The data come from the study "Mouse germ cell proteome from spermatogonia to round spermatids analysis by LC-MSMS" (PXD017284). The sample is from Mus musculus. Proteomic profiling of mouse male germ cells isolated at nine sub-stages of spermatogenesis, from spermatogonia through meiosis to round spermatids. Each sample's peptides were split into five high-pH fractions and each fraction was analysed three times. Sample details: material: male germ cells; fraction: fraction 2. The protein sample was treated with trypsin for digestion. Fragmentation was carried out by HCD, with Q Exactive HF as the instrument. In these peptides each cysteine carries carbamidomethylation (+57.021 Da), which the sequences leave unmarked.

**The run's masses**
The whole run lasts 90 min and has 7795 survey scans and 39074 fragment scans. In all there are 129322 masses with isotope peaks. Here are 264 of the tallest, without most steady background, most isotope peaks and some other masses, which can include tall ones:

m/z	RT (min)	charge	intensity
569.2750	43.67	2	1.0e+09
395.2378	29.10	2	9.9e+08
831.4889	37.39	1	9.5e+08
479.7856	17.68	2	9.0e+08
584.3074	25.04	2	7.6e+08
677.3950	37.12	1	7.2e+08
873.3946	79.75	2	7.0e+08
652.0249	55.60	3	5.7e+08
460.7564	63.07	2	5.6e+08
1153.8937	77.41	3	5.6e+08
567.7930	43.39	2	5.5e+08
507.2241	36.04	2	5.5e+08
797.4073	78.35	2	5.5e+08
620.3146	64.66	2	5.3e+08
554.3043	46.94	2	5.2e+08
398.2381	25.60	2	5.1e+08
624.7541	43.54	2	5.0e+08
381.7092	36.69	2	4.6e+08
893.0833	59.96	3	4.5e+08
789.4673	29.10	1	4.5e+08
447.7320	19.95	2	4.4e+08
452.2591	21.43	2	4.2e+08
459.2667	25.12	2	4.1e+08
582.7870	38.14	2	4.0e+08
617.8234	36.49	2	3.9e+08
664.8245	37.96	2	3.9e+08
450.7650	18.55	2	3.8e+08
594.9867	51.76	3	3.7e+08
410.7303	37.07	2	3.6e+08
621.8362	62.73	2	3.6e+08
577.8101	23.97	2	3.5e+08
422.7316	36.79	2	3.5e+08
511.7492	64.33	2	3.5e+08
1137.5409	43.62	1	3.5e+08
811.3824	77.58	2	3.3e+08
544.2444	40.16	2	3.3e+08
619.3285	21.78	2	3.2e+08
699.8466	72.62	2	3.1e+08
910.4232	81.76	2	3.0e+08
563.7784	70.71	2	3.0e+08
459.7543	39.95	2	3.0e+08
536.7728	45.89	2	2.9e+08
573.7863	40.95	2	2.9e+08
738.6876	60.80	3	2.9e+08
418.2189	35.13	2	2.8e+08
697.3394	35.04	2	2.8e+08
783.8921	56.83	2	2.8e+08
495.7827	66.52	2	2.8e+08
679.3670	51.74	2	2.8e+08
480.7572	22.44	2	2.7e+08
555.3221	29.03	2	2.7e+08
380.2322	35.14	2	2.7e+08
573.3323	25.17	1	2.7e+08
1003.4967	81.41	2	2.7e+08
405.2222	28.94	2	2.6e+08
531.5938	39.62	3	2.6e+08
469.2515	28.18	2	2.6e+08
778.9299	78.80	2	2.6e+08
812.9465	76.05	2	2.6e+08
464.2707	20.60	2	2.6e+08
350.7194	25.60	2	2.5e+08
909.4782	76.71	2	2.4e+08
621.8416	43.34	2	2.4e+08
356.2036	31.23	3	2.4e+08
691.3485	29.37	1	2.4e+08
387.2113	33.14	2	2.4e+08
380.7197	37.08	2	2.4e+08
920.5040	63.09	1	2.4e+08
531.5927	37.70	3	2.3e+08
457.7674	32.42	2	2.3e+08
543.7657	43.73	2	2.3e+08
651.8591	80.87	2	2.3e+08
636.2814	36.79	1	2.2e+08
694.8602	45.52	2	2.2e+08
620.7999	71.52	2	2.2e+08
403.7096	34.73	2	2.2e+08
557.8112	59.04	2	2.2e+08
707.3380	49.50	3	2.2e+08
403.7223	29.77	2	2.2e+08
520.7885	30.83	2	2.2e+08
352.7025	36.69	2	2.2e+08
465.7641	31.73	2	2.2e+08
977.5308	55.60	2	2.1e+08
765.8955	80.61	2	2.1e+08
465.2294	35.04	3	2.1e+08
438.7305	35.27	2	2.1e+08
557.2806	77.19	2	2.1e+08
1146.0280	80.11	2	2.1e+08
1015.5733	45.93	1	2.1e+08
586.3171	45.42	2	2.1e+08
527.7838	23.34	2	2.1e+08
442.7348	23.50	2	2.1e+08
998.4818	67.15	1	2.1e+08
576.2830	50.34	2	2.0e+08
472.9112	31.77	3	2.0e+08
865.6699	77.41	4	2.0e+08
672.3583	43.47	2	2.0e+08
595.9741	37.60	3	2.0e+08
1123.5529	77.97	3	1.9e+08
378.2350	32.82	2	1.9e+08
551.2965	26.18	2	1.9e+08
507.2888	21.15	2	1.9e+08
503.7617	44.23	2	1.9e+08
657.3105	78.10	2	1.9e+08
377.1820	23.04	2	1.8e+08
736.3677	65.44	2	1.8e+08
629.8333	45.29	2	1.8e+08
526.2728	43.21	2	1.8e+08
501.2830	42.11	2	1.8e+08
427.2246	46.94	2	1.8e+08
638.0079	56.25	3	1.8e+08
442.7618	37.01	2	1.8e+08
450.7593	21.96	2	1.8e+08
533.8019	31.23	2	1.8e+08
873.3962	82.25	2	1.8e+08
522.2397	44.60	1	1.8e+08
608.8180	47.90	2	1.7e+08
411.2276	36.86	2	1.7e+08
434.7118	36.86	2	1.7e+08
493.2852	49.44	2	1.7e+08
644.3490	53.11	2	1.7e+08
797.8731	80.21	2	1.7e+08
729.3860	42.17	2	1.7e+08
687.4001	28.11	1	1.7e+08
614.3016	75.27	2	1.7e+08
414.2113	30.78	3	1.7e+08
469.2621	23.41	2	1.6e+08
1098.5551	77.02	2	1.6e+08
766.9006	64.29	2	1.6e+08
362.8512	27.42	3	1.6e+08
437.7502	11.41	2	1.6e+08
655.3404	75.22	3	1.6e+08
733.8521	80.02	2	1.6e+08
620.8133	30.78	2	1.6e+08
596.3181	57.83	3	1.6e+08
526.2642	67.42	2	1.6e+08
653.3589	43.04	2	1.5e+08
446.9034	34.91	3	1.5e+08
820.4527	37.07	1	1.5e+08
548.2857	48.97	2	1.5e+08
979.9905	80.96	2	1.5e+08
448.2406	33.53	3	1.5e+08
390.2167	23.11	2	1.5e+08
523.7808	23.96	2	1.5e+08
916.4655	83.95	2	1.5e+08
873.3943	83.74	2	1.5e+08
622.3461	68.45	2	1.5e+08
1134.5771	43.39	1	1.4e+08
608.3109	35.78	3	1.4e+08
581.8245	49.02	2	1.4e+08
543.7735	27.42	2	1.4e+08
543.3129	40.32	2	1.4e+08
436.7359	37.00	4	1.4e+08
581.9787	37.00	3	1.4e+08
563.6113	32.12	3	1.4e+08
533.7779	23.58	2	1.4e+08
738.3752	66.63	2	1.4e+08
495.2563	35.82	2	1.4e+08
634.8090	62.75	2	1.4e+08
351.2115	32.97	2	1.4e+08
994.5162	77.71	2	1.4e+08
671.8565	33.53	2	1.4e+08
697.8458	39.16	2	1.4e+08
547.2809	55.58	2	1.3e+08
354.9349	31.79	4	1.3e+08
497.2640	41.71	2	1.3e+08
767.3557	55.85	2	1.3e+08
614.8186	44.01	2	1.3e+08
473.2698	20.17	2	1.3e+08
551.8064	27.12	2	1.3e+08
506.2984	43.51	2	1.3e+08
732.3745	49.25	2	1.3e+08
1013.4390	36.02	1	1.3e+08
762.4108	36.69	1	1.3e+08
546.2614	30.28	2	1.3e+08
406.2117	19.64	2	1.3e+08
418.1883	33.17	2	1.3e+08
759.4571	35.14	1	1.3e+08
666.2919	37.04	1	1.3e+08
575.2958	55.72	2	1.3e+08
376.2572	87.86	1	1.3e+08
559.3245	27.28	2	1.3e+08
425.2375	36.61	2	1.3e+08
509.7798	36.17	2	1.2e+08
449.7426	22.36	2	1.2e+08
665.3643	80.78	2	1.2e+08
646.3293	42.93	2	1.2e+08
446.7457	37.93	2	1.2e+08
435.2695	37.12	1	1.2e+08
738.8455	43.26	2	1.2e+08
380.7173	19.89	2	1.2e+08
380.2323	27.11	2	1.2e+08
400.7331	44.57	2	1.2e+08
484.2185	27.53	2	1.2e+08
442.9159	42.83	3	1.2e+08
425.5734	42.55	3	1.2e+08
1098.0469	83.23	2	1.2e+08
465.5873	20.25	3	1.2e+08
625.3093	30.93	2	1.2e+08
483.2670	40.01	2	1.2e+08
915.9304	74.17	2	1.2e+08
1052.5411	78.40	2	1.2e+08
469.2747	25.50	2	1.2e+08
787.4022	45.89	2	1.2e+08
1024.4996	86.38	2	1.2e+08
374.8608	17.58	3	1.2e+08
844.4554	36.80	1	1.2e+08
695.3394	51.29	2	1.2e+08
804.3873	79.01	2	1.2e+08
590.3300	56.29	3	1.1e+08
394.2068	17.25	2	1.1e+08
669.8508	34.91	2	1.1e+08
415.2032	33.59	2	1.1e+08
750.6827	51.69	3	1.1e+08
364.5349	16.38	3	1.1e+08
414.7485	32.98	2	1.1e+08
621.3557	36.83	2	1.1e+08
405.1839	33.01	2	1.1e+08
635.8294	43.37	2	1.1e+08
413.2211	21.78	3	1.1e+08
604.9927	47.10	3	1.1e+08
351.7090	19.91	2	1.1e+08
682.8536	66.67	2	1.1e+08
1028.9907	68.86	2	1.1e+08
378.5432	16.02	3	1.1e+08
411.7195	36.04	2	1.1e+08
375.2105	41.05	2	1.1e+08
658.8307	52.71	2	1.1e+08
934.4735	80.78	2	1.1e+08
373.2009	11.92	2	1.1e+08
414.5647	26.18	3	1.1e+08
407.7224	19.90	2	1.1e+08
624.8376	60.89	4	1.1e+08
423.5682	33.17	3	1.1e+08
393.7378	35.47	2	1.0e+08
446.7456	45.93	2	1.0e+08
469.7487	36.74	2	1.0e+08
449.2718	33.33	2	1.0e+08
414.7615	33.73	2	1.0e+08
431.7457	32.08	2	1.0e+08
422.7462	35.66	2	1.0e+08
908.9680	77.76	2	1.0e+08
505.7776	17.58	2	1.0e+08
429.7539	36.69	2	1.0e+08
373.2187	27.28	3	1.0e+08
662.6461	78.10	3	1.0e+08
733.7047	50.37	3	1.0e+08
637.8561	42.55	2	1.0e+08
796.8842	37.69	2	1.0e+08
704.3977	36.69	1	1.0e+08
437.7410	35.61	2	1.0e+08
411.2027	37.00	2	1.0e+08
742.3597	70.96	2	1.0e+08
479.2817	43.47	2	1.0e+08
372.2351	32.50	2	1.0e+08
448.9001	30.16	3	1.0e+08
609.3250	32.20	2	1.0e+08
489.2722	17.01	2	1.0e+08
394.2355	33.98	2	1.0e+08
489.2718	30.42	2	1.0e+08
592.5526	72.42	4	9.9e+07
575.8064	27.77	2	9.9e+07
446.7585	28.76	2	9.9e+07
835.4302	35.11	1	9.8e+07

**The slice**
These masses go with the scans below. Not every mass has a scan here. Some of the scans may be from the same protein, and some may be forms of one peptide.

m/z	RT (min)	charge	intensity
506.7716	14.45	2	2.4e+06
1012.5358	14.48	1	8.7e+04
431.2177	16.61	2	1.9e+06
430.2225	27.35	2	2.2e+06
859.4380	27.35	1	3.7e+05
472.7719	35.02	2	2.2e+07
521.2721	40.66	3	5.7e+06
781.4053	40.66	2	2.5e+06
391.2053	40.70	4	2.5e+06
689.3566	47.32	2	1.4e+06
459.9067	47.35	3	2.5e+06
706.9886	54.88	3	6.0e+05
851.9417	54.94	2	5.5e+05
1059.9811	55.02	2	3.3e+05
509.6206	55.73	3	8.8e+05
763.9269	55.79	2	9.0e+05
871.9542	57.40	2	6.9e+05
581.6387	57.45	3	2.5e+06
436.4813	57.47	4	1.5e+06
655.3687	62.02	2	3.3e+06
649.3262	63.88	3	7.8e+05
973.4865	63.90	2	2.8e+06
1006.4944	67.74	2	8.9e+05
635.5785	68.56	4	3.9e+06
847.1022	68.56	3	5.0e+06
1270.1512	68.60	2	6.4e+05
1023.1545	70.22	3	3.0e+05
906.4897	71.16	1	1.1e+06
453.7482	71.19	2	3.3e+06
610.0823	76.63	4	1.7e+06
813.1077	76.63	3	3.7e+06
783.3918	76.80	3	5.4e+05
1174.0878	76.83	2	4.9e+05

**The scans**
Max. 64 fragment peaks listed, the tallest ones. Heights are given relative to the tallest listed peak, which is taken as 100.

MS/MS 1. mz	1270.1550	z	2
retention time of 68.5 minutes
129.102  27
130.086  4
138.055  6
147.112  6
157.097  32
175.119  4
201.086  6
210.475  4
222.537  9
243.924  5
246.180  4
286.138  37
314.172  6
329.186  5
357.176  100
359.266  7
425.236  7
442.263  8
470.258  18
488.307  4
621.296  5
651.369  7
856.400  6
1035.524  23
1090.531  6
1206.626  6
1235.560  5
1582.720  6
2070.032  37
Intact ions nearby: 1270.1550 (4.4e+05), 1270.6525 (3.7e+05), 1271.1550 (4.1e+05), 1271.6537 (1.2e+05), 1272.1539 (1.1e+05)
Sequence: GVEAIPEGSHIKDNEQALYELVK
Posterior probability: 0.90
Protein: Mesoderm induction early response protein 1 (Mier1, Q5UAK0)
Ion assignments:
m/z 129.102: a(2)
m/z 130.086: y(1)-NH3
m/z 147.112: y(1)
m/z 157.097: b(2)
m/z 201.086: int EA
m/z 246.180: y(2)
m/z 286.138: b(3)
m/z 314.172: int EAI
m/z 357.176: b(4)
m/z 359.266: y(3)
m/z 442.263: a(5)
m/z 470.258: b(5)
m/z 488.307: y(4)
m/z 621.296: int PEGSHI
m/z 651.369: y(5)
m/z 1035.524: y(18)²⁺
m/z 1206.626: y(10)
m/z 2070.032: y(18)

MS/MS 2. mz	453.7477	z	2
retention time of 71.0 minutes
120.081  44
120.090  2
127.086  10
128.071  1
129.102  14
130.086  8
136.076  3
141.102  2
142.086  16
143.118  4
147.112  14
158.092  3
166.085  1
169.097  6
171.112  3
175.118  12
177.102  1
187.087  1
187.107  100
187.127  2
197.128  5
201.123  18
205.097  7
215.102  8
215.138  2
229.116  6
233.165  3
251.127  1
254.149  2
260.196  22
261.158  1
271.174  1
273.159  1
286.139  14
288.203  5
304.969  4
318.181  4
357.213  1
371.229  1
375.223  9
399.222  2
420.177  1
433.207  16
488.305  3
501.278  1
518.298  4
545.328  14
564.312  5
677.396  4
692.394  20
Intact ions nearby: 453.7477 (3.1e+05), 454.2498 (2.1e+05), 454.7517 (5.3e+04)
Sequence: DVFGLDLK
Posterior probability: 0.99
Protein: Probable ATP-dependent RNA helicase DDX10 (Ddx10, Q80Y44)
Ion assignments:
m/z 120.081: imm F
m/z 129.102: y(1)-H2O
m/z 130.086: y(1)-NH3
m/z 143.118: int GL-CO
m/z 147.112: y(1)
m/z 171.112: int GL
m/z 177.102: int FG-CO
m/z 187.107: a(2)
m/z 201.123: int LD-CO
m/z 205.097: int FG
m/z 215.102: b(2)
m/z 229.116: int LD
m/z 260.196: y(2)
m/z 286.139: int GLD
m/z 318.181: int FGL
m/z 357.213: y(3)-H2O
m/z 375.223: y(3)
m/z 399.222: int GLDL
m/z 433.207: int FGLD
m/z 488.305: y(4)
m/z 545.328: y(5)
m/z 692.394: y(6)

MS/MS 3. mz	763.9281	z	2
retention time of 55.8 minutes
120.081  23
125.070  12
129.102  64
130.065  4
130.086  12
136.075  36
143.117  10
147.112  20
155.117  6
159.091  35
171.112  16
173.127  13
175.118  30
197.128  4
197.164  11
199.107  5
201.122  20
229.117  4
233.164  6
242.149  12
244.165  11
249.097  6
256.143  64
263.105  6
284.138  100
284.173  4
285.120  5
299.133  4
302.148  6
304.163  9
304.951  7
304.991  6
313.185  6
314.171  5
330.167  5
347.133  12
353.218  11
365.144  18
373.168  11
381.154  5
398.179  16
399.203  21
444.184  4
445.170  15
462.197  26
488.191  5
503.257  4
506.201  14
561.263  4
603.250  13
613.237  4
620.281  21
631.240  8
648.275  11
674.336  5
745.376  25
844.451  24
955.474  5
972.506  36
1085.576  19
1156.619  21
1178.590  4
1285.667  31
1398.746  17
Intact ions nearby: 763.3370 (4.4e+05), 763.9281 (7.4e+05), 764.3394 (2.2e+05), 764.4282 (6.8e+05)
Sequence: KLEALQVALQEER
Posterior probability: 0.99
Protein: Centrobin (Cntrob, Q8CB62)
Ion assignments:
m/z 175.118: y(1)
m/z 304.163: y(2)
m/z 313.185: int ALQ
m/z 314.171: int LEA
m/z 353.218: b(3)-H2O
m/z 561.263: y(4)
m/z 674.336: y(5)
m/z 745.376: y(6)
m/z 844.451: y(7)
m/z 955.474: y(8)-NH3
m/z 972.506: y(8)
m/z 1085.576: y(9)
m/z 1156.619: y(10)
m/z 1285.667: y(11)
m/z 1398.746: y(12)

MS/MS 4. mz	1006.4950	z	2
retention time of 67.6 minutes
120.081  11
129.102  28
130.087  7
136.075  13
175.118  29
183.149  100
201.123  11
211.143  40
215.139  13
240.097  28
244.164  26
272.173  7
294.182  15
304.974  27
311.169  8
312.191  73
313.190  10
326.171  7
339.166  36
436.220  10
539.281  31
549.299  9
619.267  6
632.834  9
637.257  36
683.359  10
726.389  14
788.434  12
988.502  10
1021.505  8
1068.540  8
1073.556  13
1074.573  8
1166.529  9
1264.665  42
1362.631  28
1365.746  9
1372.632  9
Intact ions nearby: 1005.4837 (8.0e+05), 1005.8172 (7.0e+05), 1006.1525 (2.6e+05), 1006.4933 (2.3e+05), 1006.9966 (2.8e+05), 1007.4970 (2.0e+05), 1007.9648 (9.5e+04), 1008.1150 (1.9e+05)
Sequence: no confident match

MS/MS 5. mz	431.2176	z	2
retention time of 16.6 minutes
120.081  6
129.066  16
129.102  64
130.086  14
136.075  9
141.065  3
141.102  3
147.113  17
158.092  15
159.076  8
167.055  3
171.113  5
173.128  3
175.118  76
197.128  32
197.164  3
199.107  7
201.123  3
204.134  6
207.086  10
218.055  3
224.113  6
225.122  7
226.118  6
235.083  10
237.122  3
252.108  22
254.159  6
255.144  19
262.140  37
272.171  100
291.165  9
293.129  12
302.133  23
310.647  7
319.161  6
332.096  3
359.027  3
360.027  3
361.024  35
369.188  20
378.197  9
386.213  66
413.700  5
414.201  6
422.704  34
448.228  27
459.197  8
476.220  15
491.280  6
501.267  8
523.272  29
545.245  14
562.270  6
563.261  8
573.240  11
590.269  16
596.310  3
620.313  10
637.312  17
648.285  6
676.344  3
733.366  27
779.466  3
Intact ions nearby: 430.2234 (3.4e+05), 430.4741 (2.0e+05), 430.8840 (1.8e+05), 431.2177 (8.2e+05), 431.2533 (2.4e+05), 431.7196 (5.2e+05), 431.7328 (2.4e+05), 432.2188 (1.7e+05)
Sequence: [-17.0265]-QLNHNPR
Posterior probability: 0.99
Protein: Probable ATP-dependent RNA helicase DHX40 (Dhx40, Q6PE54)
Ion assignments:
m/z 158.092: y(1)-NH3
m/z 175.118: y(1)
m/z 197.128: a(2)
m/z 224.113: int NH-CO
m/z 225.122: b(2)
m/z 252.108: int NH
m/z 254.159: y(2)-H2O
m/z 255.144: y(2)-NH3
m/z 262.140: y(4)²⁺
m/z 272.171: y(2)
m/z 310.647: y(5)-NH3²⁺
m/z 319.161: y(5)²⁺
m/z 369.188: y(3)-NH3
m/z 386.213: y(3)
m/z 422.704: prec-NH3²⁺
m/z 448.228: a(4)
m/z 459.197: b(4)-NH3
m/z 476.220: b(4)
m/z 523.272: y(4)
m/z 562.270: a(5)
m/z 573.240: b(5)-NH3
m/z 590.269: b(5)
m/z 637.312: y(5)
m/z 733.366: y(6)-NH3

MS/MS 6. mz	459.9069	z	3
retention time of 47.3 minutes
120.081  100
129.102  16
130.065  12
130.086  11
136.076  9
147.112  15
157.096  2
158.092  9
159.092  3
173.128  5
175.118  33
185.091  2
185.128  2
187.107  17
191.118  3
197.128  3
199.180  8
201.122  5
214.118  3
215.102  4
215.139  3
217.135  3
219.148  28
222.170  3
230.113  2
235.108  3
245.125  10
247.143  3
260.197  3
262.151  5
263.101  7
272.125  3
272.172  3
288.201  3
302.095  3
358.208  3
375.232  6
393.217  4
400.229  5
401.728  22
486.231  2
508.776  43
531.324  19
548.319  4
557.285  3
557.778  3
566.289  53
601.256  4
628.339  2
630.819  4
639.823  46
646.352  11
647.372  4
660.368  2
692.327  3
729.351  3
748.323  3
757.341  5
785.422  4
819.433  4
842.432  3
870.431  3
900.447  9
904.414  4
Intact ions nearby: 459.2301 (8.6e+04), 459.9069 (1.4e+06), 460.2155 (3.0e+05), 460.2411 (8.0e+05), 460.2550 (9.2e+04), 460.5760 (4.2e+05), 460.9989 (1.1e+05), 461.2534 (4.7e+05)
Sequence: VFDVDRDGVLSR
Posterior probability: 0.99
Protein: Ubiquitin carboxyl-terminal hydrolase 32 (Usp32, F8VPZ3)
Ion assignments:
m/z 120.081: imm F
m/z 129.102: int GV-CO
m/z 157.096: int GV
m/z 158.092: y(1)-NH3
m/z 173.128: int LS-CO
m/z 175.118: y(1)
m/z 187.107: int DV-CO
m/z 201.122: int LS
m/z 215.102: int DV
m/z 219.148: a(2)
m/z 235.108: int FD-CO
m/z 245.125: y(2)-NH3
m/z 247.143: b(2)
m/z 262.151: y(2)
m/z 263.101: int FD
m/z 272.125: int DGV
m/z 358.208: y(3)-NH3
m/z 375.232: y(3)
m/z 393.217: y(7)-NH3²⁺
m/z 401.728: y(7)²⁺
m/z 486.231: int DVDR
m/z 508.776: y(9)²⁺
m/z 531.324: y(5)
m/z 557.285: y(10)-H2O²⁺
m/z 557.778: y(10)-NH3²⁺
m/z 566.289: y(10)²⁺
m/z 628.339: y(6)-H2O
m/z 630.819: y(11)-H2O²⁺
m/z 639.823: y(11)²⁺
m/z 646.352: y(6)
m/z 785.422: y(7)-NH3
m/z 900.447: y(8)-NH3
m/z 904.414: b(8)

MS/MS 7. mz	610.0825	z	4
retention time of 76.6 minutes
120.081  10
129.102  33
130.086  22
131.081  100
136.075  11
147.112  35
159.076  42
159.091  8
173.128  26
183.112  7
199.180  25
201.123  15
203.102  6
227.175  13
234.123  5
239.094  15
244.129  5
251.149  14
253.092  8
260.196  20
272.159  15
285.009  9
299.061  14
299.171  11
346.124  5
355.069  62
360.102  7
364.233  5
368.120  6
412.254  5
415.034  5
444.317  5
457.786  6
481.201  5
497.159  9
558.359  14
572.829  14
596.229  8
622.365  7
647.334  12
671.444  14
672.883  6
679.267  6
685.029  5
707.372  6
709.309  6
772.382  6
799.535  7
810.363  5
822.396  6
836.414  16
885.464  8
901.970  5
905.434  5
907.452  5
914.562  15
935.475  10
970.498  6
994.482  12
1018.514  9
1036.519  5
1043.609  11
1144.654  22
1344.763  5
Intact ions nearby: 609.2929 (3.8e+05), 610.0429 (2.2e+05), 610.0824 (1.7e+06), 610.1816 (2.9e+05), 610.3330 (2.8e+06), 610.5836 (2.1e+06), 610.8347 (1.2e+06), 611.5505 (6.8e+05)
Sequence: SALILHDDEVTVTEDKINALIK
Posterior probability: 0.99
Protein: Large ribosomal subunit protein P1 (Rplp1, P47955)
Ion assignments:
m/z 129.102: y(1)-H2O
m/z 130.086: y(1)-NH3
m/z 131.081: a(2)
m/z 147.112: y(1)
m/z 159.076: b(2)
m/z 173.128: int VT-CO
m/z 183.112: int VT-H2O
m/z 199.180: int LI-CO
m/z 201.123: int VT
m/z 227.175: int LI
m/z 244.129: int DK
m/z 251.149: int LH
m/z 253.092: int HD
m/z 260.196: y(2)
m/z 272.159: b(3)
m/z 299.171: int INA
m/z 346.124: int TED
m/z 360.102: int DDE
m/z 364.233: int ILH
m/z 368.120: int HDD
m/z 412.254: int INAL
m/z 444.317: y(4)
m/z 457.786: y(8)²⁺
m/z 481.201: int LHDD
m/z 497.159: int HDDE
m/z 558.359: y(5)
m/z 572.829: y(10)²⁺
m/z 622.365: y(11)²⁺
m/z 647.334: b(12)²⁺
m/z 671.444: y(6)
m/z 672.883: y(12)²⁺
m/z 685.029: y(18)³⁺
m/z 799.535: y(7)
m/z 901.970: y(16)²⁺
m/z 914.562: y(8)
m/z 970.498: y(17)²⁺
m/z 994.482: b(9)
m/z 1043.609: y(9)
m/z 1144.654: y(10)
m/z 1344.763: y(12)

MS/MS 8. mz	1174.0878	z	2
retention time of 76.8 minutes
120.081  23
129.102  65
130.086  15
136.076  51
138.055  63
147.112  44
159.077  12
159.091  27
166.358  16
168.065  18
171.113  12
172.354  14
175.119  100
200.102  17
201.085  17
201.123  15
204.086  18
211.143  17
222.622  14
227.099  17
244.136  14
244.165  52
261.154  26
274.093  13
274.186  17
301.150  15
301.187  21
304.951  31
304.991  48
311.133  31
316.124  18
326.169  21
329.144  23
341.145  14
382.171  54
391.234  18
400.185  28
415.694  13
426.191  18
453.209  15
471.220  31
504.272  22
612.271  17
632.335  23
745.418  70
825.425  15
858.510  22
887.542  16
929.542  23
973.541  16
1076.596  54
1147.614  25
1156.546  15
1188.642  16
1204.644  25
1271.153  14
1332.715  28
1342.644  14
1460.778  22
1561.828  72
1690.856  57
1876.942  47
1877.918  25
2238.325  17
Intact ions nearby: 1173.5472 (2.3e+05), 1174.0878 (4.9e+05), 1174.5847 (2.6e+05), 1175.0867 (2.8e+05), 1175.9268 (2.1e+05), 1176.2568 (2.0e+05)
Sequence: EAQAAWETQQQFALLQTEVR
Posterior probability: 0.99
Protein: Centrobin (Cntrob, Q8CB62)
Ion assignments:
m/z 120.081: imm F
m/z 159.091: imm W
m/z 175.119: y(1)
m/z 200.102: int AQ
m/z 201.085: b(2)
m/z 274.186: y(2)
m/z 301.150: a(3)
m/z 311.133: b(3)-H2O
m/z 329.144: b(3)
m/z 382.171: b(4)-H2O
m/z 400.185: b(4)
m/z 453.209: b(5)-H2O
m/z 471.220: b(5)
m/z 504.272: y(4)
m/z 632.335: y(5)
m/z 745.418: y(6)
m/z 858.510: y(7)
m/z 929.542: y(8)
m/z 1076.596: y(9)
m/z 1332.715: y(11)
m/z 1460.778: y(12)
m/z 1561.828: y(13)
m/z 1690.856: y(14)
m/z 1876.942: y(15)

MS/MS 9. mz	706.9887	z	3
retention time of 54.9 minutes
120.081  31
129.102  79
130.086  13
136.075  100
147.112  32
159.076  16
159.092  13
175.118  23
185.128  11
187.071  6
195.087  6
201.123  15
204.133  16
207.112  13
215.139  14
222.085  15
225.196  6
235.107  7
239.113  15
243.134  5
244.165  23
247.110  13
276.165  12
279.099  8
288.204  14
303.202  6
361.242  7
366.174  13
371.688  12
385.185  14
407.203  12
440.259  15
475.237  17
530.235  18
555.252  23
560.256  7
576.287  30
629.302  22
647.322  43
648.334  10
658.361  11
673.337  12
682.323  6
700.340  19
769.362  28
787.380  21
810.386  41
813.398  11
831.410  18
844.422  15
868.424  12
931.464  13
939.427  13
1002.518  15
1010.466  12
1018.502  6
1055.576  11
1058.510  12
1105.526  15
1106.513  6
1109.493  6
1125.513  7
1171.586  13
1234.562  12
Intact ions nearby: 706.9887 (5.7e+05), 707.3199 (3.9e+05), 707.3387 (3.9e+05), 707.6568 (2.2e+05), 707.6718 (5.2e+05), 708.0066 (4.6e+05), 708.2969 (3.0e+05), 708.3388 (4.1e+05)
Sequence: GHLHDLSAYDAEYATWNR
Posterior probability: 0.99
Protein: Splicing factor, suppressor of white-apricot homolog (Sfswap, Q3USH5)
Ion assignments:
m/z 136.075: imm Y
m/z 159.092: imm W
m/z 175.118: y(1)
m/z 195.087: b(2)
m/z 366.174: int LHD
m/z 371.688: b(7)-H2O²⁺
m/z 407.203: b(8)-H2O²⁺
m/z 475.237: y(3)
m/z 555.252: b(10)²⁺
m/z 560.256: b(5)
m/z 576.287: y(4)
m/z 647.322: y(5)
m/z 673.337: b(6)
m/z 810.386: y(6)
m/z 813.398: b(8)-H2O
m/z 831.410: b(8)
m/z 939.427: y(7)
m/z 1010.466: y(8)
m/z 1109.493: b(10)

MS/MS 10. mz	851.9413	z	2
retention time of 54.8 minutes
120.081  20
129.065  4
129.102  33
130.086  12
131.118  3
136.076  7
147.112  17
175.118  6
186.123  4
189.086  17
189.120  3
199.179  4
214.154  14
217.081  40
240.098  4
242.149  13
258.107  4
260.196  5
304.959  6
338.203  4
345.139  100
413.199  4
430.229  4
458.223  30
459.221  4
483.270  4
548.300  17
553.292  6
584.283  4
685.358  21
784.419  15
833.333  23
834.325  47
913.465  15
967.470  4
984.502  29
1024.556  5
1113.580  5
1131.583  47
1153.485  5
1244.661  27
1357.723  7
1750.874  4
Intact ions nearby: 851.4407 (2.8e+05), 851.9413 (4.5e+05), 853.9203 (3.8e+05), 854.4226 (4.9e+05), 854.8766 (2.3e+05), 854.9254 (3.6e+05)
Sequence: SEQILFAEVHSSNIK isolated at M+1
Posterior probability: 0.99
Protein: Ubiquitin carboxyl-terminal hydrolase 32 (Usp32, F8VPZ3)
Ion assignments:
m/z 120.081: imm F
m/z 129.102: y(1)-H2O
m/z 130.086: y(1)-NH3
m/z 147.112: y(1)
m/z 189.086: a(2)
m/z 214.154: int QI-CO
m/z 217.081: b(2)
m/z 240.098: int EQ-H2O
m/z 242.149: int QI
m/z 258.107: int EQ
m/z 260.196: y(2)
m/z 345.139: b(3)
m/z 430.229: a(4)
m/z 458.223: b(4)
m/z 548.300: y(5)
m/z 553.292: b(5)-H2O
m/z 685.358: y(6)
m/z 784.419: y(7)
m/z 913.465: y(8)
m/z 967.470: y(9)-NH3
m/z 984.502: y(9)
m/z 1113.580: y(10)-H2O
m/z 1131.583: y(10)
m/z 1244.661: y(11)
m/z 1357.723: y(12)

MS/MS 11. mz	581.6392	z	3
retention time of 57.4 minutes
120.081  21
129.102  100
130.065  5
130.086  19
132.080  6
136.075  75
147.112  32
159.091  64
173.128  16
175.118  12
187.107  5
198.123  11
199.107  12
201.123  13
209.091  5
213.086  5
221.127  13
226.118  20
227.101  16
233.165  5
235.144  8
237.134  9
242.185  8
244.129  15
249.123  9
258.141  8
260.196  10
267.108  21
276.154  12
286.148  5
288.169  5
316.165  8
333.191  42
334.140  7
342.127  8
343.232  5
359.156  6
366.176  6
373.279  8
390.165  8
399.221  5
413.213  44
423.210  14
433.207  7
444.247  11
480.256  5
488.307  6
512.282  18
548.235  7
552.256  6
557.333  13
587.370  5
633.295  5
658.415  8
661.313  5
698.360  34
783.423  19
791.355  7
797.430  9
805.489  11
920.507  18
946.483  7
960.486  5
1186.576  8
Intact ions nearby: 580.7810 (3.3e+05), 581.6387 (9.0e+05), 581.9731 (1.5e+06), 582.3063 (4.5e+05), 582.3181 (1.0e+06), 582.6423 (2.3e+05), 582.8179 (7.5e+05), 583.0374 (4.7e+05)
Sequence: LSLKDPEYVWVHEK
Posterior probability: 0.99
Protein: Probable ATP-dependent RNA helicase DDX10 (Ddx10, Q80Y44)
Ion assignments:
m/z 129.102: y(1)-H2O
m/z 130.086: y(1)-NH3
m/z 136.075: imm Y
m/z 147.112: y(1)
m/z 159.091: imm W
m/z 173.128: a(2)
m/z 199.107: int PE-CO
m/z 201.123: b(2)
m/z 209.091: int PE-H2O
m/z 213.086: int DP
m/z 227.101: int PE
m/z 237.134: int VH
m/z 242.185: int LK
m/z 244.129: int KD
m/z 258.141: y(2)-H2O
m/z 267.108: int HE
m/z 276.154: y(2)
m/z 342.127: int DPE
m/z 366.176: int VHE
m/z 390.165: int PEY
m/z 399.221: y(6)²⁺
m/z 413.213: y(3)
m/z 423.210: int WVH
m/z 444.247: int SLKD
m/z 512.282: y(4)
m/z 552.256: int WVHE
m/z 557.333: b(5)
m/z 698.360: y(5)
m/z 783.423: b(7)
m/z 797.430: y(6)
m/z 946.483: b(8)
m/z 960.486: y(7)
m/z 1186.576: y(9)

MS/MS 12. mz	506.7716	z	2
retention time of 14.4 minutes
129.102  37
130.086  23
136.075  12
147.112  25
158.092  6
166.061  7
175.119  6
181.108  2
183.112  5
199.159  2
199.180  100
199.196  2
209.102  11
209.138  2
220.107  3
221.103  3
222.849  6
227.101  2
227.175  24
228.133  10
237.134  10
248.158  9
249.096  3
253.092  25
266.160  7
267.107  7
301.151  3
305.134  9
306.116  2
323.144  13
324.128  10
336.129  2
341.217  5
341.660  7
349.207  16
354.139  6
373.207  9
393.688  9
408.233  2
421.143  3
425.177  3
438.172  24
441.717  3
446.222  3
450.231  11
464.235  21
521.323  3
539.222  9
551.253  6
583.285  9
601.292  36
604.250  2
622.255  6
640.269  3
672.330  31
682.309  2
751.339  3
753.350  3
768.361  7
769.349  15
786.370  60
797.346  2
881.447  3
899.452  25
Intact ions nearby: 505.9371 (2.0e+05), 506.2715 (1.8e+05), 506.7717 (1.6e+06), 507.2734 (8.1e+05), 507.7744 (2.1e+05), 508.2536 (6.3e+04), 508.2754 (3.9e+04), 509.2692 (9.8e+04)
Sequence: ILNAHDTTK
Posterior probability: 0.99
Protein: Ubiquitin carboxyl-terminal hydrolase 32 (Usp32, F8VPZ3)
Ion assignments:
m/z 129.102: y(1)-H2O
m/z 130.086: y(1)-NH3
m/z 147.112: y(1)
m/z 181.108: int AH-CO
m/z 199.180: a(2)
m/z 209.102: int AH
m/z 227.175: b(2)
m/z 228.133: int LN
m/z 248.158: y(2)
m/z 253.092: int HD
m/z 301.151: y(5)²⁺
m/z 323.144: int NAH
m/z 324.128: int AHD
m/z 336.129: int HDT-H2O
m/z 341.217: b(3)
m/z 349.207: y(3)
m/z 354.139: int HDT
m/z 393.688: y(7)²⁺
m/z 425.177: int AHDT
m/z 438.172: int NAHD
m/z 441.717: y(8)-NH3²⁺
m/z 446.222: y(4)-H2O
m/z 450.231: y(8)²⁺
m/z 464.235: y(4)
m/z 583.285: y(5)-H2O
m/z 601.292: y(5)
m/z 672.330: y(6)
m/z 768.361: y(7)-H2O
m/z 769.349: y(7)-NH3
m/z 786.370: y(7)
m/z 881.447: y(8)-H2O
m/z 899.452: y(8)

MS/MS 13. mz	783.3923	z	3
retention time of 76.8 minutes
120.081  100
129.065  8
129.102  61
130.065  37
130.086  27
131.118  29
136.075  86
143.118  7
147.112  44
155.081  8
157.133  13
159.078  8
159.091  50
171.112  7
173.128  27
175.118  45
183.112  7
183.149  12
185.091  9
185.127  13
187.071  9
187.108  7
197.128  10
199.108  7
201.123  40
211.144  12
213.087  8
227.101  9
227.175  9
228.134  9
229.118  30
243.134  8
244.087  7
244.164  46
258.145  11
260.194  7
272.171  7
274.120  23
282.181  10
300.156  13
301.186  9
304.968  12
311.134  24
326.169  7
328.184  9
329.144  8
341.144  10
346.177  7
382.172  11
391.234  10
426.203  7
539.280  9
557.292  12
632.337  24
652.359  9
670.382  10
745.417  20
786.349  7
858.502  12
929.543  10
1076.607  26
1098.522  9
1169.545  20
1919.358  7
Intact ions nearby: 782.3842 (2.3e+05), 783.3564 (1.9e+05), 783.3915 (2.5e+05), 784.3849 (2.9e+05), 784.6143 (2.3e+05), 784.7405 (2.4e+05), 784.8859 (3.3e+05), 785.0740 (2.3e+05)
Sequence: EAQAAWETQQQFALLQTEVR isolated at M+1
Posterior probability: 0.90
Protein: Centrobin (Cntrob, Q8CB62)
Ion assignments:
m/z 120.081: imm F
m/z 159.091: imm W
m/z 175.118: y(1)
m/z 311.134: b(3)-H2O
m/z 329.144: b(3)
m/z 382.172: b(4)-H2O
m/z 632.337: y(5)
m/z 745.417: y(6)
m/z 786.349: b(7)
m/z 858.502: y(7)
m/z 929.543: y(8)
m/z 1076.607: y(9)

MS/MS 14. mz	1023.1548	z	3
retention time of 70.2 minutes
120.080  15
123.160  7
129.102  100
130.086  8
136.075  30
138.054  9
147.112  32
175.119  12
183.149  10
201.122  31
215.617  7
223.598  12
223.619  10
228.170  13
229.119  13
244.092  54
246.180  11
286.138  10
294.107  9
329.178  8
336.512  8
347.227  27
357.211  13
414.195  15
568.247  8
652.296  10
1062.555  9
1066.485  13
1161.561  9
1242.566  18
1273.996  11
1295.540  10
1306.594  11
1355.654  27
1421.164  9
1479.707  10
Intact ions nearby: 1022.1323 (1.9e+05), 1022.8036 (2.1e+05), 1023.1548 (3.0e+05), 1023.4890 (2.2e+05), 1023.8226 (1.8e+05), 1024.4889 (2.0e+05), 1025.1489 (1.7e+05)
Sequence: VKEVSVQFLNRDDDDEDGPDADFLTVK isolated at M+1
Posterior probability: 0.90
Protein: Probable ATP-dependent RNA helicase DDX10 (Ddx10, Q80Y44)
Ion assignments:
m/z 120.080: imm F
m/z 129.102: y(1)-H2O
m/z 130.086: y(1)-NH3
m/z 147.112: y(1)
m/z 228.170: b(2)
m/z 246.180: y(2)
m/z 347.227: y(3)
m/z 357.211: b(3)
m/z 1062.555: y(10)
m/z 1066.485: y(19)-H2O²⁺
m/z 1295.540: b(23)-NH3²⁺
m/z 1306.594: y(12)

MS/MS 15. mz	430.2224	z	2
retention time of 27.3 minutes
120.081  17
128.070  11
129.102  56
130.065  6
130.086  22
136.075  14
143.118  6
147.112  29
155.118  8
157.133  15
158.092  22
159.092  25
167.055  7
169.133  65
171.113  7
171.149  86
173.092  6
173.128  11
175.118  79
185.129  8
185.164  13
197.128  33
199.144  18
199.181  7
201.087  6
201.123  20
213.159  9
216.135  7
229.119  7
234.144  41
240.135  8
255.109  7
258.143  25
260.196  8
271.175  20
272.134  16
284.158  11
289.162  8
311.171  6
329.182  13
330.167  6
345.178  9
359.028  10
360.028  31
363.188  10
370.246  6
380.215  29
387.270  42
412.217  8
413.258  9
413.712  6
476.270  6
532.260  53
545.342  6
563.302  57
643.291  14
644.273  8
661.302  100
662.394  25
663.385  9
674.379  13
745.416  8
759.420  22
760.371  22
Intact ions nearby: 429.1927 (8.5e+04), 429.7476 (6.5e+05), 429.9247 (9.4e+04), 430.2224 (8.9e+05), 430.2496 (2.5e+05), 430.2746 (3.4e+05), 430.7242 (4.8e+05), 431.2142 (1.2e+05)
Sequence: VVEGWNR
Posterior probability: 0.99
Protein: Centrobin (Cntrob, Q8CB62)
Ion assignments:
m/z 158.092: y(1)-NH3
m/z 159.092: imm W
m/z 171.149: a(2)
m/z 175.118: y(1)
m/z 199.144: b(2)
m/z 272.134: y(2)-NH3
m/z 289.162: y(2)
m/z 532.260: y(4)
m/z 643.291: y(5)-H2O
m/z 644.273: y(5)-NH3
m/z 661.302: y(5)
m/z 760.371: y(6)

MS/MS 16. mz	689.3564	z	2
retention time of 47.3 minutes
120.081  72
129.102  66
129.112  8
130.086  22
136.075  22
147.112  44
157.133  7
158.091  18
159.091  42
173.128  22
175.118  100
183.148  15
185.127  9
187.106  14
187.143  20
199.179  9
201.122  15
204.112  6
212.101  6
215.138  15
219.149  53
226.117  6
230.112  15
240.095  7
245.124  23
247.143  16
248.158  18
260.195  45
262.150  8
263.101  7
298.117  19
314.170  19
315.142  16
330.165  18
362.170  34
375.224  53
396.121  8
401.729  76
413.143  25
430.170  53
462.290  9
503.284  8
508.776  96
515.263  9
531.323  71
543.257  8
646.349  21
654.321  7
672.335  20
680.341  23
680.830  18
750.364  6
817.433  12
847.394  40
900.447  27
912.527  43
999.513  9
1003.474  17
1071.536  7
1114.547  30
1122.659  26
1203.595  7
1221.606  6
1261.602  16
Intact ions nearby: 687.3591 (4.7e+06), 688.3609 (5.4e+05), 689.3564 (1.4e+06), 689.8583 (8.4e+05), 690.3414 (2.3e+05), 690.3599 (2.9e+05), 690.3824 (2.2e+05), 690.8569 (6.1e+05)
Same neutral mass as scan 6, at another charge and at about the same time. Shared peaks include scan 6's b(2), y(1), y(2), y(5), y(6), y(7)²⁺ and y(9)²⁺.
Sequence: VFDVDRDGVLSR
Posterior probability: 0.99
Protein: Ubiquitin carboxyl-terminal hydrolase 32 (Usp32, F8VPZ3)
Ion assignments:
m/z 120.081: imm F
m/z 129.112: imm R
m/z 158.091: y(1)-NH3
m/z 173.128: int LS-CO
m/z 175.118: y(1)
m/z 201.122: int LS
m/z 219.149: a(2)
m/z 245.124: y(2)-NH3
m/z 247.143: b(2)
m/z 262.150: y(2)
m/z 263.101: int FD
m/z 362.170: b(3)
m/z 401.729: y(7)²⁺
m/z 508.776: y(9)²⁺
m/z 531.323: y(5)
m/z 646.349: y(6)
m/z 847.394: b(7)
m/z 900.447: y(8)-NH3
m/z 999.513: y(9)-NH3
m/z 1003.474: b(9)
m/z 1114.547: y(10)-NH3
m/z 1203.595: b(11)
m/z 1261.602: y(11)-NH3

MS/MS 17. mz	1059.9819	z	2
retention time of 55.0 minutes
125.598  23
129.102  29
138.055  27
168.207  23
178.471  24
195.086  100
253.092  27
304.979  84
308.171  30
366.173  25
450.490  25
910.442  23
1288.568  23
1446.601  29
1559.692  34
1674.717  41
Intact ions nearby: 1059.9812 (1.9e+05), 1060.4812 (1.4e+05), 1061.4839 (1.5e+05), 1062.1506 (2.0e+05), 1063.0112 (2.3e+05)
Sequence: GHLHDLSAYDAEYATWNR
Posterior probability: 0.90
Protein: Splicing factor, suppressor of white-apricot homolog (Sfswap, Q3USH5)
Ion assignments:
m/z 195.086: b(2)
m/z 253.092: int HD
m/z 308.171: b(3)
m/z 366.173: int LHD
m/z 1288.568: y(10)
m/z 1446.601: y(12)
m/z 1559.692: y(13)
m/z 1674.717: y(14)

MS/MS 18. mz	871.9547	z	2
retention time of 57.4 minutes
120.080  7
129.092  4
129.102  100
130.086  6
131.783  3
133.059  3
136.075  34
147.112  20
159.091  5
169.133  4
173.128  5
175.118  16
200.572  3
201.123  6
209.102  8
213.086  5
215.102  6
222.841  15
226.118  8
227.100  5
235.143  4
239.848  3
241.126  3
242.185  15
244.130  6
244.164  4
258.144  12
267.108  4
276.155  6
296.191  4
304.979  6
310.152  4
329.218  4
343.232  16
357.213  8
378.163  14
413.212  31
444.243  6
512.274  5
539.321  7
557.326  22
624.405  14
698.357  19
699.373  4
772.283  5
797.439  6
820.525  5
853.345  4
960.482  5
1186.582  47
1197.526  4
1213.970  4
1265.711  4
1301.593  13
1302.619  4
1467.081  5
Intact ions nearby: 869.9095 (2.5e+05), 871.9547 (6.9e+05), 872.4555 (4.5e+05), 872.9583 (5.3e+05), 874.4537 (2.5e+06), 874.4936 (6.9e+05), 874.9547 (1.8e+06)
The same neutral mass as scan 11, at another charge and at about the same time. Recurring here: that scan's y(1), y(2), y(3), y(4), y(5), y(6), y(7) and y(9).
Sequence: LSLKDPEYVWVHEK
Posterior probability: 0.99
Protein: Probable ATP-dependent RNA helicase DDX10 (Ddx10, Q80Y44)
Ion assignments:
m/z 129.102: y(1)-H2O
m/z 130.086: y(1)-NH3
m/z 136.075: imm Y
m/z 147.112: y(1)
m/z 159.091: imm W
m/z 173.128: a(2)
m/z 201.123: b(2)
m/z 213.086: int DP
m/z 227.100: int PE
m/z 242.185: int LK
m/z 244.130: int KD
m/z 258.144: y(2)-H2O
m/z 267.108: int HE
m/z 276.155: y(2)
m/z 296.191: b(3)-H2O
m/z 329.218: int SLK
m/z 357.213: int LKD
m/z 413.212: y(3)
m/z 444.243: int SLKD
m/z 512.274: y(4)
m/z 539.321: b(5)-H2O
m/z 557.326: b(5)
m/z 698.357: y(5)
m/z 797.439: y(6)
m/z 960.482: y(7)
m/z 1186.582: y(9)
m/z 1301.593: y(10)
Likely interfering peptide: DVYVDSKDPVPALPVK/2 at m/z 871.47, with b(2) 215.102, y(3) 343.232, b(3) 378.163, y(6) 624.405, y(8) 820.525, y(12) 1265.711

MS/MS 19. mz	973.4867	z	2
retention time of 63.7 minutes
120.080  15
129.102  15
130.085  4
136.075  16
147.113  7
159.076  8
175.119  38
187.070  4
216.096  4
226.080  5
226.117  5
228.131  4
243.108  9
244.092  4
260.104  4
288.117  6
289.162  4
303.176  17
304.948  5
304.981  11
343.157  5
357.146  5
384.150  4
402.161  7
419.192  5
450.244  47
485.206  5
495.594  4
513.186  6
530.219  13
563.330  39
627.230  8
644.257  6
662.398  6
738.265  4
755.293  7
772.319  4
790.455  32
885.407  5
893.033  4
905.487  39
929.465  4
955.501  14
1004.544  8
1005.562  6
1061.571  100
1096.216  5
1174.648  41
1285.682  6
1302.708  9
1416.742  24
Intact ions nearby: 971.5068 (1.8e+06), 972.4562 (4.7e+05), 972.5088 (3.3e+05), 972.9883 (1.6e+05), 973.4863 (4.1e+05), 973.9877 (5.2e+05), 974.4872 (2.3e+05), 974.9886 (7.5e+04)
Sequence: TGENQNQLGVDQVIFQR
Posterior probability: 0.99
Protein: Fanconi anemia group D2 protein homolog (Fancd2, Q80V62)
Ion assignments:
m/z 120.080: imm F
m/z 159.076: b(2)
m/z 175.119: y(1)
m/z 187.070: int GE
m/z 216.096: int EN-CO
m/z 226.080: int EN-H2O
m/z 243.108: int NQ
m/z 244.092: int EN
m/z 288.117: b(3)
m/z 303.176: y(2)
m/z 343.157: int VDQ
m/z 384.150: b(4)-H2O
m/z 402.161: b(4)
m/z 450.244: y(3)
m/z 485.206: int NQNQ
m/z 513.186: b(5)-NH3
m/z 530.219: b(5)
m/z 563.330: y(4)
m/z 627.230: b(6)-NH3
m/z 644.257: b(6)
m/z 662.398: y(5)
m/z 755.293: b(7)-NH3
m/z 772.319: b(7)
m/z 790.455: y(6)
m/z 885.407: b(8)
m/z 905.487: y(7)
m/z 1004.544: y(8)
m/z 1061.571: y(9)
m/z 1174.648: y(10)
m/z 1285.682: y(11)-NH3
m/z 1302.708: y(11)
m/z 1416.742: y(12)

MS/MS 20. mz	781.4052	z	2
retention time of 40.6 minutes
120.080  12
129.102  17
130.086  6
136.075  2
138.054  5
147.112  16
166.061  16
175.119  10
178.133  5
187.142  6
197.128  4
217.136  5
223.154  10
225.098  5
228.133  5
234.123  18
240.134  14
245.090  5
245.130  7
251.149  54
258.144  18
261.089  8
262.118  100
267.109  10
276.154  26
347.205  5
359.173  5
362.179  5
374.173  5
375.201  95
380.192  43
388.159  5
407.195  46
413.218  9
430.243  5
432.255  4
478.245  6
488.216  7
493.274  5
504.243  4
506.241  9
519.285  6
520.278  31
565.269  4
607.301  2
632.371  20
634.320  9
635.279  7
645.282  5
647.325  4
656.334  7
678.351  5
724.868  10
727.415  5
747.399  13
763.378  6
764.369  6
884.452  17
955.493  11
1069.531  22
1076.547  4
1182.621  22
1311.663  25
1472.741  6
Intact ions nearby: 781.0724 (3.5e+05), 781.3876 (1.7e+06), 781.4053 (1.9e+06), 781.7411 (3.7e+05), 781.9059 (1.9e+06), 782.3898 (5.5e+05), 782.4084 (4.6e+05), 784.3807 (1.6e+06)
Sequence: LHELNAHDLSSVAR
Posterior probability: 0.99
Protein: Probable ATP-dependent RNA helicase DHX40 (Dhx40, Q6PE54)
Ion assignments:
m/z 175.119: y(1)
m/z 223.154: a(2)
m/z 240.134: int SVA-H2O
m/z 251.149: b(2)
m/z 258.144: int SVA
m/z 362.179: b(3)-H2O
m/z 380.192: b(3)
m/z 432.255: y(4)
m/z 478.245: y(9)²⁺
m/z 493.274: b(4)
m/z 519.285: y(5)
m/z 632.371: y(6)
m/z 647.325: y(12)-H2O²⁺
m/z 656.334: y(12)²⁺
m/z 678.351: b(6)
m/z 724.868: y(13)²⁺
m/z 747.399: y(7)
m/z 884.452: y(8)
m/z 955.493: y(9)
m/z 1069.531: y(10)
m/z 1182.621: y(11)
m/z 1311.663: y(12)

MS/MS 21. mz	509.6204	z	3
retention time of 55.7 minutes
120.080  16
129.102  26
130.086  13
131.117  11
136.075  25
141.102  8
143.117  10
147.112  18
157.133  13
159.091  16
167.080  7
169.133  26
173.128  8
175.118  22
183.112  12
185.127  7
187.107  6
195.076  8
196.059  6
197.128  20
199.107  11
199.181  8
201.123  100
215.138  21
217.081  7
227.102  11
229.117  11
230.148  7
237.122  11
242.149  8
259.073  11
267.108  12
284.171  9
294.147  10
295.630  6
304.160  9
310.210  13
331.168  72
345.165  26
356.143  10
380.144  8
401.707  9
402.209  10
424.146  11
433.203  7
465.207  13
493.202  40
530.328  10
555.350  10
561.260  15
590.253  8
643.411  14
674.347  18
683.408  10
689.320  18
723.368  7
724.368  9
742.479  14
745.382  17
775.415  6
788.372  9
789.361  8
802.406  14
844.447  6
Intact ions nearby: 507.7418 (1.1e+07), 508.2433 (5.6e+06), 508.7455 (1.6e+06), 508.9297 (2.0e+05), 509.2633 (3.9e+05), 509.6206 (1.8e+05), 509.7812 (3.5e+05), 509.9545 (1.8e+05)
Same neutral mass as scan 3, at another charge and at about the same time. Recurring here: scan 3's y(1), y(2), y(4), y(5), y(6) and y(7).
Sequence: KLEALQVALQEER
Posterior probability: 0.90
Protein: Centrobin (Cntrob, Q8CB62)
Ion assignments:
m/z 175.118: y(1)
m/z 304.160: y(2)
m/z 433.203: y(3)
m/z 555.350: b(5)
m/z 561.260: y(4)
m/z 674.347: y(5)
m/z 683.408: b(6)
m/z 745.382: y(6)
m/z 844.447: y(7)

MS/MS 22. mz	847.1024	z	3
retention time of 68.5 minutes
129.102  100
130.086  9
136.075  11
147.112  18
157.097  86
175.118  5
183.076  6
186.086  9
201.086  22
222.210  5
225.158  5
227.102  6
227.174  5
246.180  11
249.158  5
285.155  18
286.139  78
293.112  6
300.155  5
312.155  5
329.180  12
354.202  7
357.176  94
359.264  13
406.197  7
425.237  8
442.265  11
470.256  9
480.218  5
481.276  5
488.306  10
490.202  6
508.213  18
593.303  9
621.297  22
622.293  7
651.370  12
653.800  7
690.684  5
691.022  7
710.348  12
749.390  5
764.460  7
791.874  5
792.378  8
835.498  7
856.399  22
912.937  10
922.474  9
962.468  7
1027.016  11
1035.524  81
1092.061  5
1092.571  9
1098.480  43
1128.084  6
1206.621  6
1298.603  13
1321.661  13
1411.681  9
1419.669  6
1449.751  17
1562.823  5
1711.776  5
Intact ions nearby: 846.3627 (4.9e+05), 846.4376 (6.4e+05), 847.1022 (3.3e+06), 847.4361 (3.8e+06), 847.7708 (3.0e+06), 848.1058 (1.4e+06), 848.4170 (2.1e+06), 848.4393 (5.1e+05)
The same neutral mass as scan 1, in a different charge state and at about the same time. The peaks in common include that scan's b(5), y(1), y(2), y(3), y(4), y(5), y(10) and y(18)²⁺.
Sequence: GVEAIPEGSHIKDNEQALYELVK
Posterior probability: 0.99
Protein: Mesoderm induction early response protein 1 (Mier1, Q5UAK0)
Ion assignments:
m/z 129.102: a(2)
m/z 130.086: y(1)-NH3
m/z 136.075: imm Y
m/z 147.112: y(1)
m/z 157.097: b(2)
m/z 183.076: int EA-H2O
m/z 201.086: int EA
m/z 227.102: int PE
m/z 246.180: y(2)
m/z 286.139: b(3)
m/z 293.112: int YE
m/z 300.155: int VEA
m/z 329.180: a(4)
m/z 357.176: b(4)
m/z 359.264: y(3)
m/z 406.197: int LYE
m/z 442.265: a(5)
m/z 470.256: b(5)
m/z 488.306: y(4)
m/z 508.213: int PEGSH
m/z 621.297: int PEGSHI
m/z 651.370: y(5)
m/z 764.460: y(6)
m/z 835.498: y(7)
m/z 922.474: y(16)²⁺
m/z 1027.016: y(18)-NH3²⁺
m/z 1035.524: y(18)²⁺
m/z 1092.061: y(19)²⁺
m/z 1092.571: y(19)²⁺ iso1
m/z 1206.621: y(10)
m/z 1321.661: y(11)
m/z 1449.751: y(12)
m/z 1562.823: y(13)

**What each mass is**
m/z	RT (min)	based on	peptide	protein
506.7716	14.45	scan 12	ILNAHDTTK	Usp32
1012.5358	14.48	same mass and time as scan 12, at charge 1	ILNAHDTTK	Usp32
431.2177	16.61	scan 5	[-17.0265]-QLNHNPR	Dhx40
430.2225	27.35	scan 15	VVEGWNR	Cntrob
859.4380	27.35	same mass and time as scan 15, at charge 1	VVEGWNR	Cntrob
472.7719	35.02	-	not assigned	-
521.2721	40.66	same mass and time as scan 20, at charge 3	LHELNAHDLSSVAR	Dhx40
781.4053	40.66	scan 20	LHELNAHDLSSVAR	Dhx40
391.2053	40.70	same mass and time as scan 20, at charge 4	LHELNAHDLSSVAR	Dhx40
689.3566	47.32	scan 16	VFDVDRDGVLSR	Usp32
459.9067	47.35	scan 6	VFDVDRDGVLSR	Usp32
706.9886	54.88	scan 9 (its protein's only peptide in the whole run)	GHLHDLSAYDAEYATWNR	Sfswap (rests on one peptide)
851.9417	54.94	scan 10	SEQILFAEVHSSNIK isolated at M+1	Usp32
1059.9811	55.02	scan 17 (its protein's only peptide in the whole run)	GHLHDLSAYDAEYATWNR	Sfswap (rests on one peptide)
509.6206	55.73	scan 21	KLEALQVALQEER	Cntrob
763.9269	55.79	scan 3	KLEALQVALQEER	Cntrob
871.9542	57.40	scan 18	LSLKDPEYVWVHEK	Ddx10
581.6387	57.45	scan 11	LSLKDPEYVWVHEK	Ddx10
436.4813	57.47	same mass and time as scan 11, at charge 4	LSLKDPEYVWVHEK	Ddx10
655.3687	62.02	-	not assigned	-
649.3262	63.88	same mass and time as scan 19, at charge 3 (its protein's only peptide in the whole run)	TGENQNQLGVDQVIFQR	Fancd2 (rests on one peptide)
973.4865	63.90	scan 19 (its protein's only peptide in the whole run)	TGENQNQLGVDQVIFQR	Fancd2 (rests on one peptide)
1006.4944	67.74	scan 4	not assigned	-
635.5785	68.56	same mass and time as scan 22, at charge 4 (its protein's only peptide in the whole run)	GVEAIPEGSHIKDNEQALYELVK	Mier1 (rests on one peptide)
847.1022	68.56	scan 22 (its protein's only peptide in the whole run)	GVEAIPEGSHIKDNEQALYELVK	Mier1 (rests on one peptide)
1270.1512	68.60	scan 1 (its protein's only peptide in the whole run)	GVEAIPEGSHIKDNEQALYELVK	Mier1 (rests on one peptide)
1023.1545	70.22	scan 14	VKEVSVQFLNRDDDDEDGPDADFLTVK isolated at M+1	Ddx10
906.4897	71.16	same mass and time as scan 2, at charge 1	DVFGLDLK	Ddx10
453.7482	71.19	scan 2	DVFGLDLK	Ddx10
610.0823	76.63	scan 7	SALILHDDEVTVTEDKINALIK	Rplp1
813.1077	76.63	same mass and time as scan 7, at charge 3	SALILHDDEVTVTEDKINALIK	Rplp1
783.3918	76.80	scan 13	EAQAAWETQQQFALLQTEVR isolated at M+1	Cntrob
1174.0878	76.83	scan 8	EAQAAWETQQQFALLQTEVR	Cntrob

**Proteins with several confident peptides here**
- Scans 2, 11, 14 and 18: 3 peptides of Probable ATP-dependent RNA helicase DDX10 (Ddx10, Q80Y44). These scans cover residues 266-279, 616-642 and 645-652 of its 875 residues.
- Scans 3, 8, 13, 15 and 21: 3 peptides of Centrobin (Cntrob, Q8CB62). These scans cover residues 237-243, 342-354 and 389-408 of its 887 residues.
- Scans 5 and 20: 2 peptides of Probable ATP-dependent RNA helicase DHX40 (Dhx40, Q6PE54). These scans cover residues 368-374 and 699-712 of its 779 residues.
- Scans 6, 10, 12 and 16: 3 peptides of Ubiquitin carboxyl-terminal hydrolase 32 (Usp32, F8VPZ3). These scans cover residues 275-286, 322-330 and 961-975 of its 1604 residues.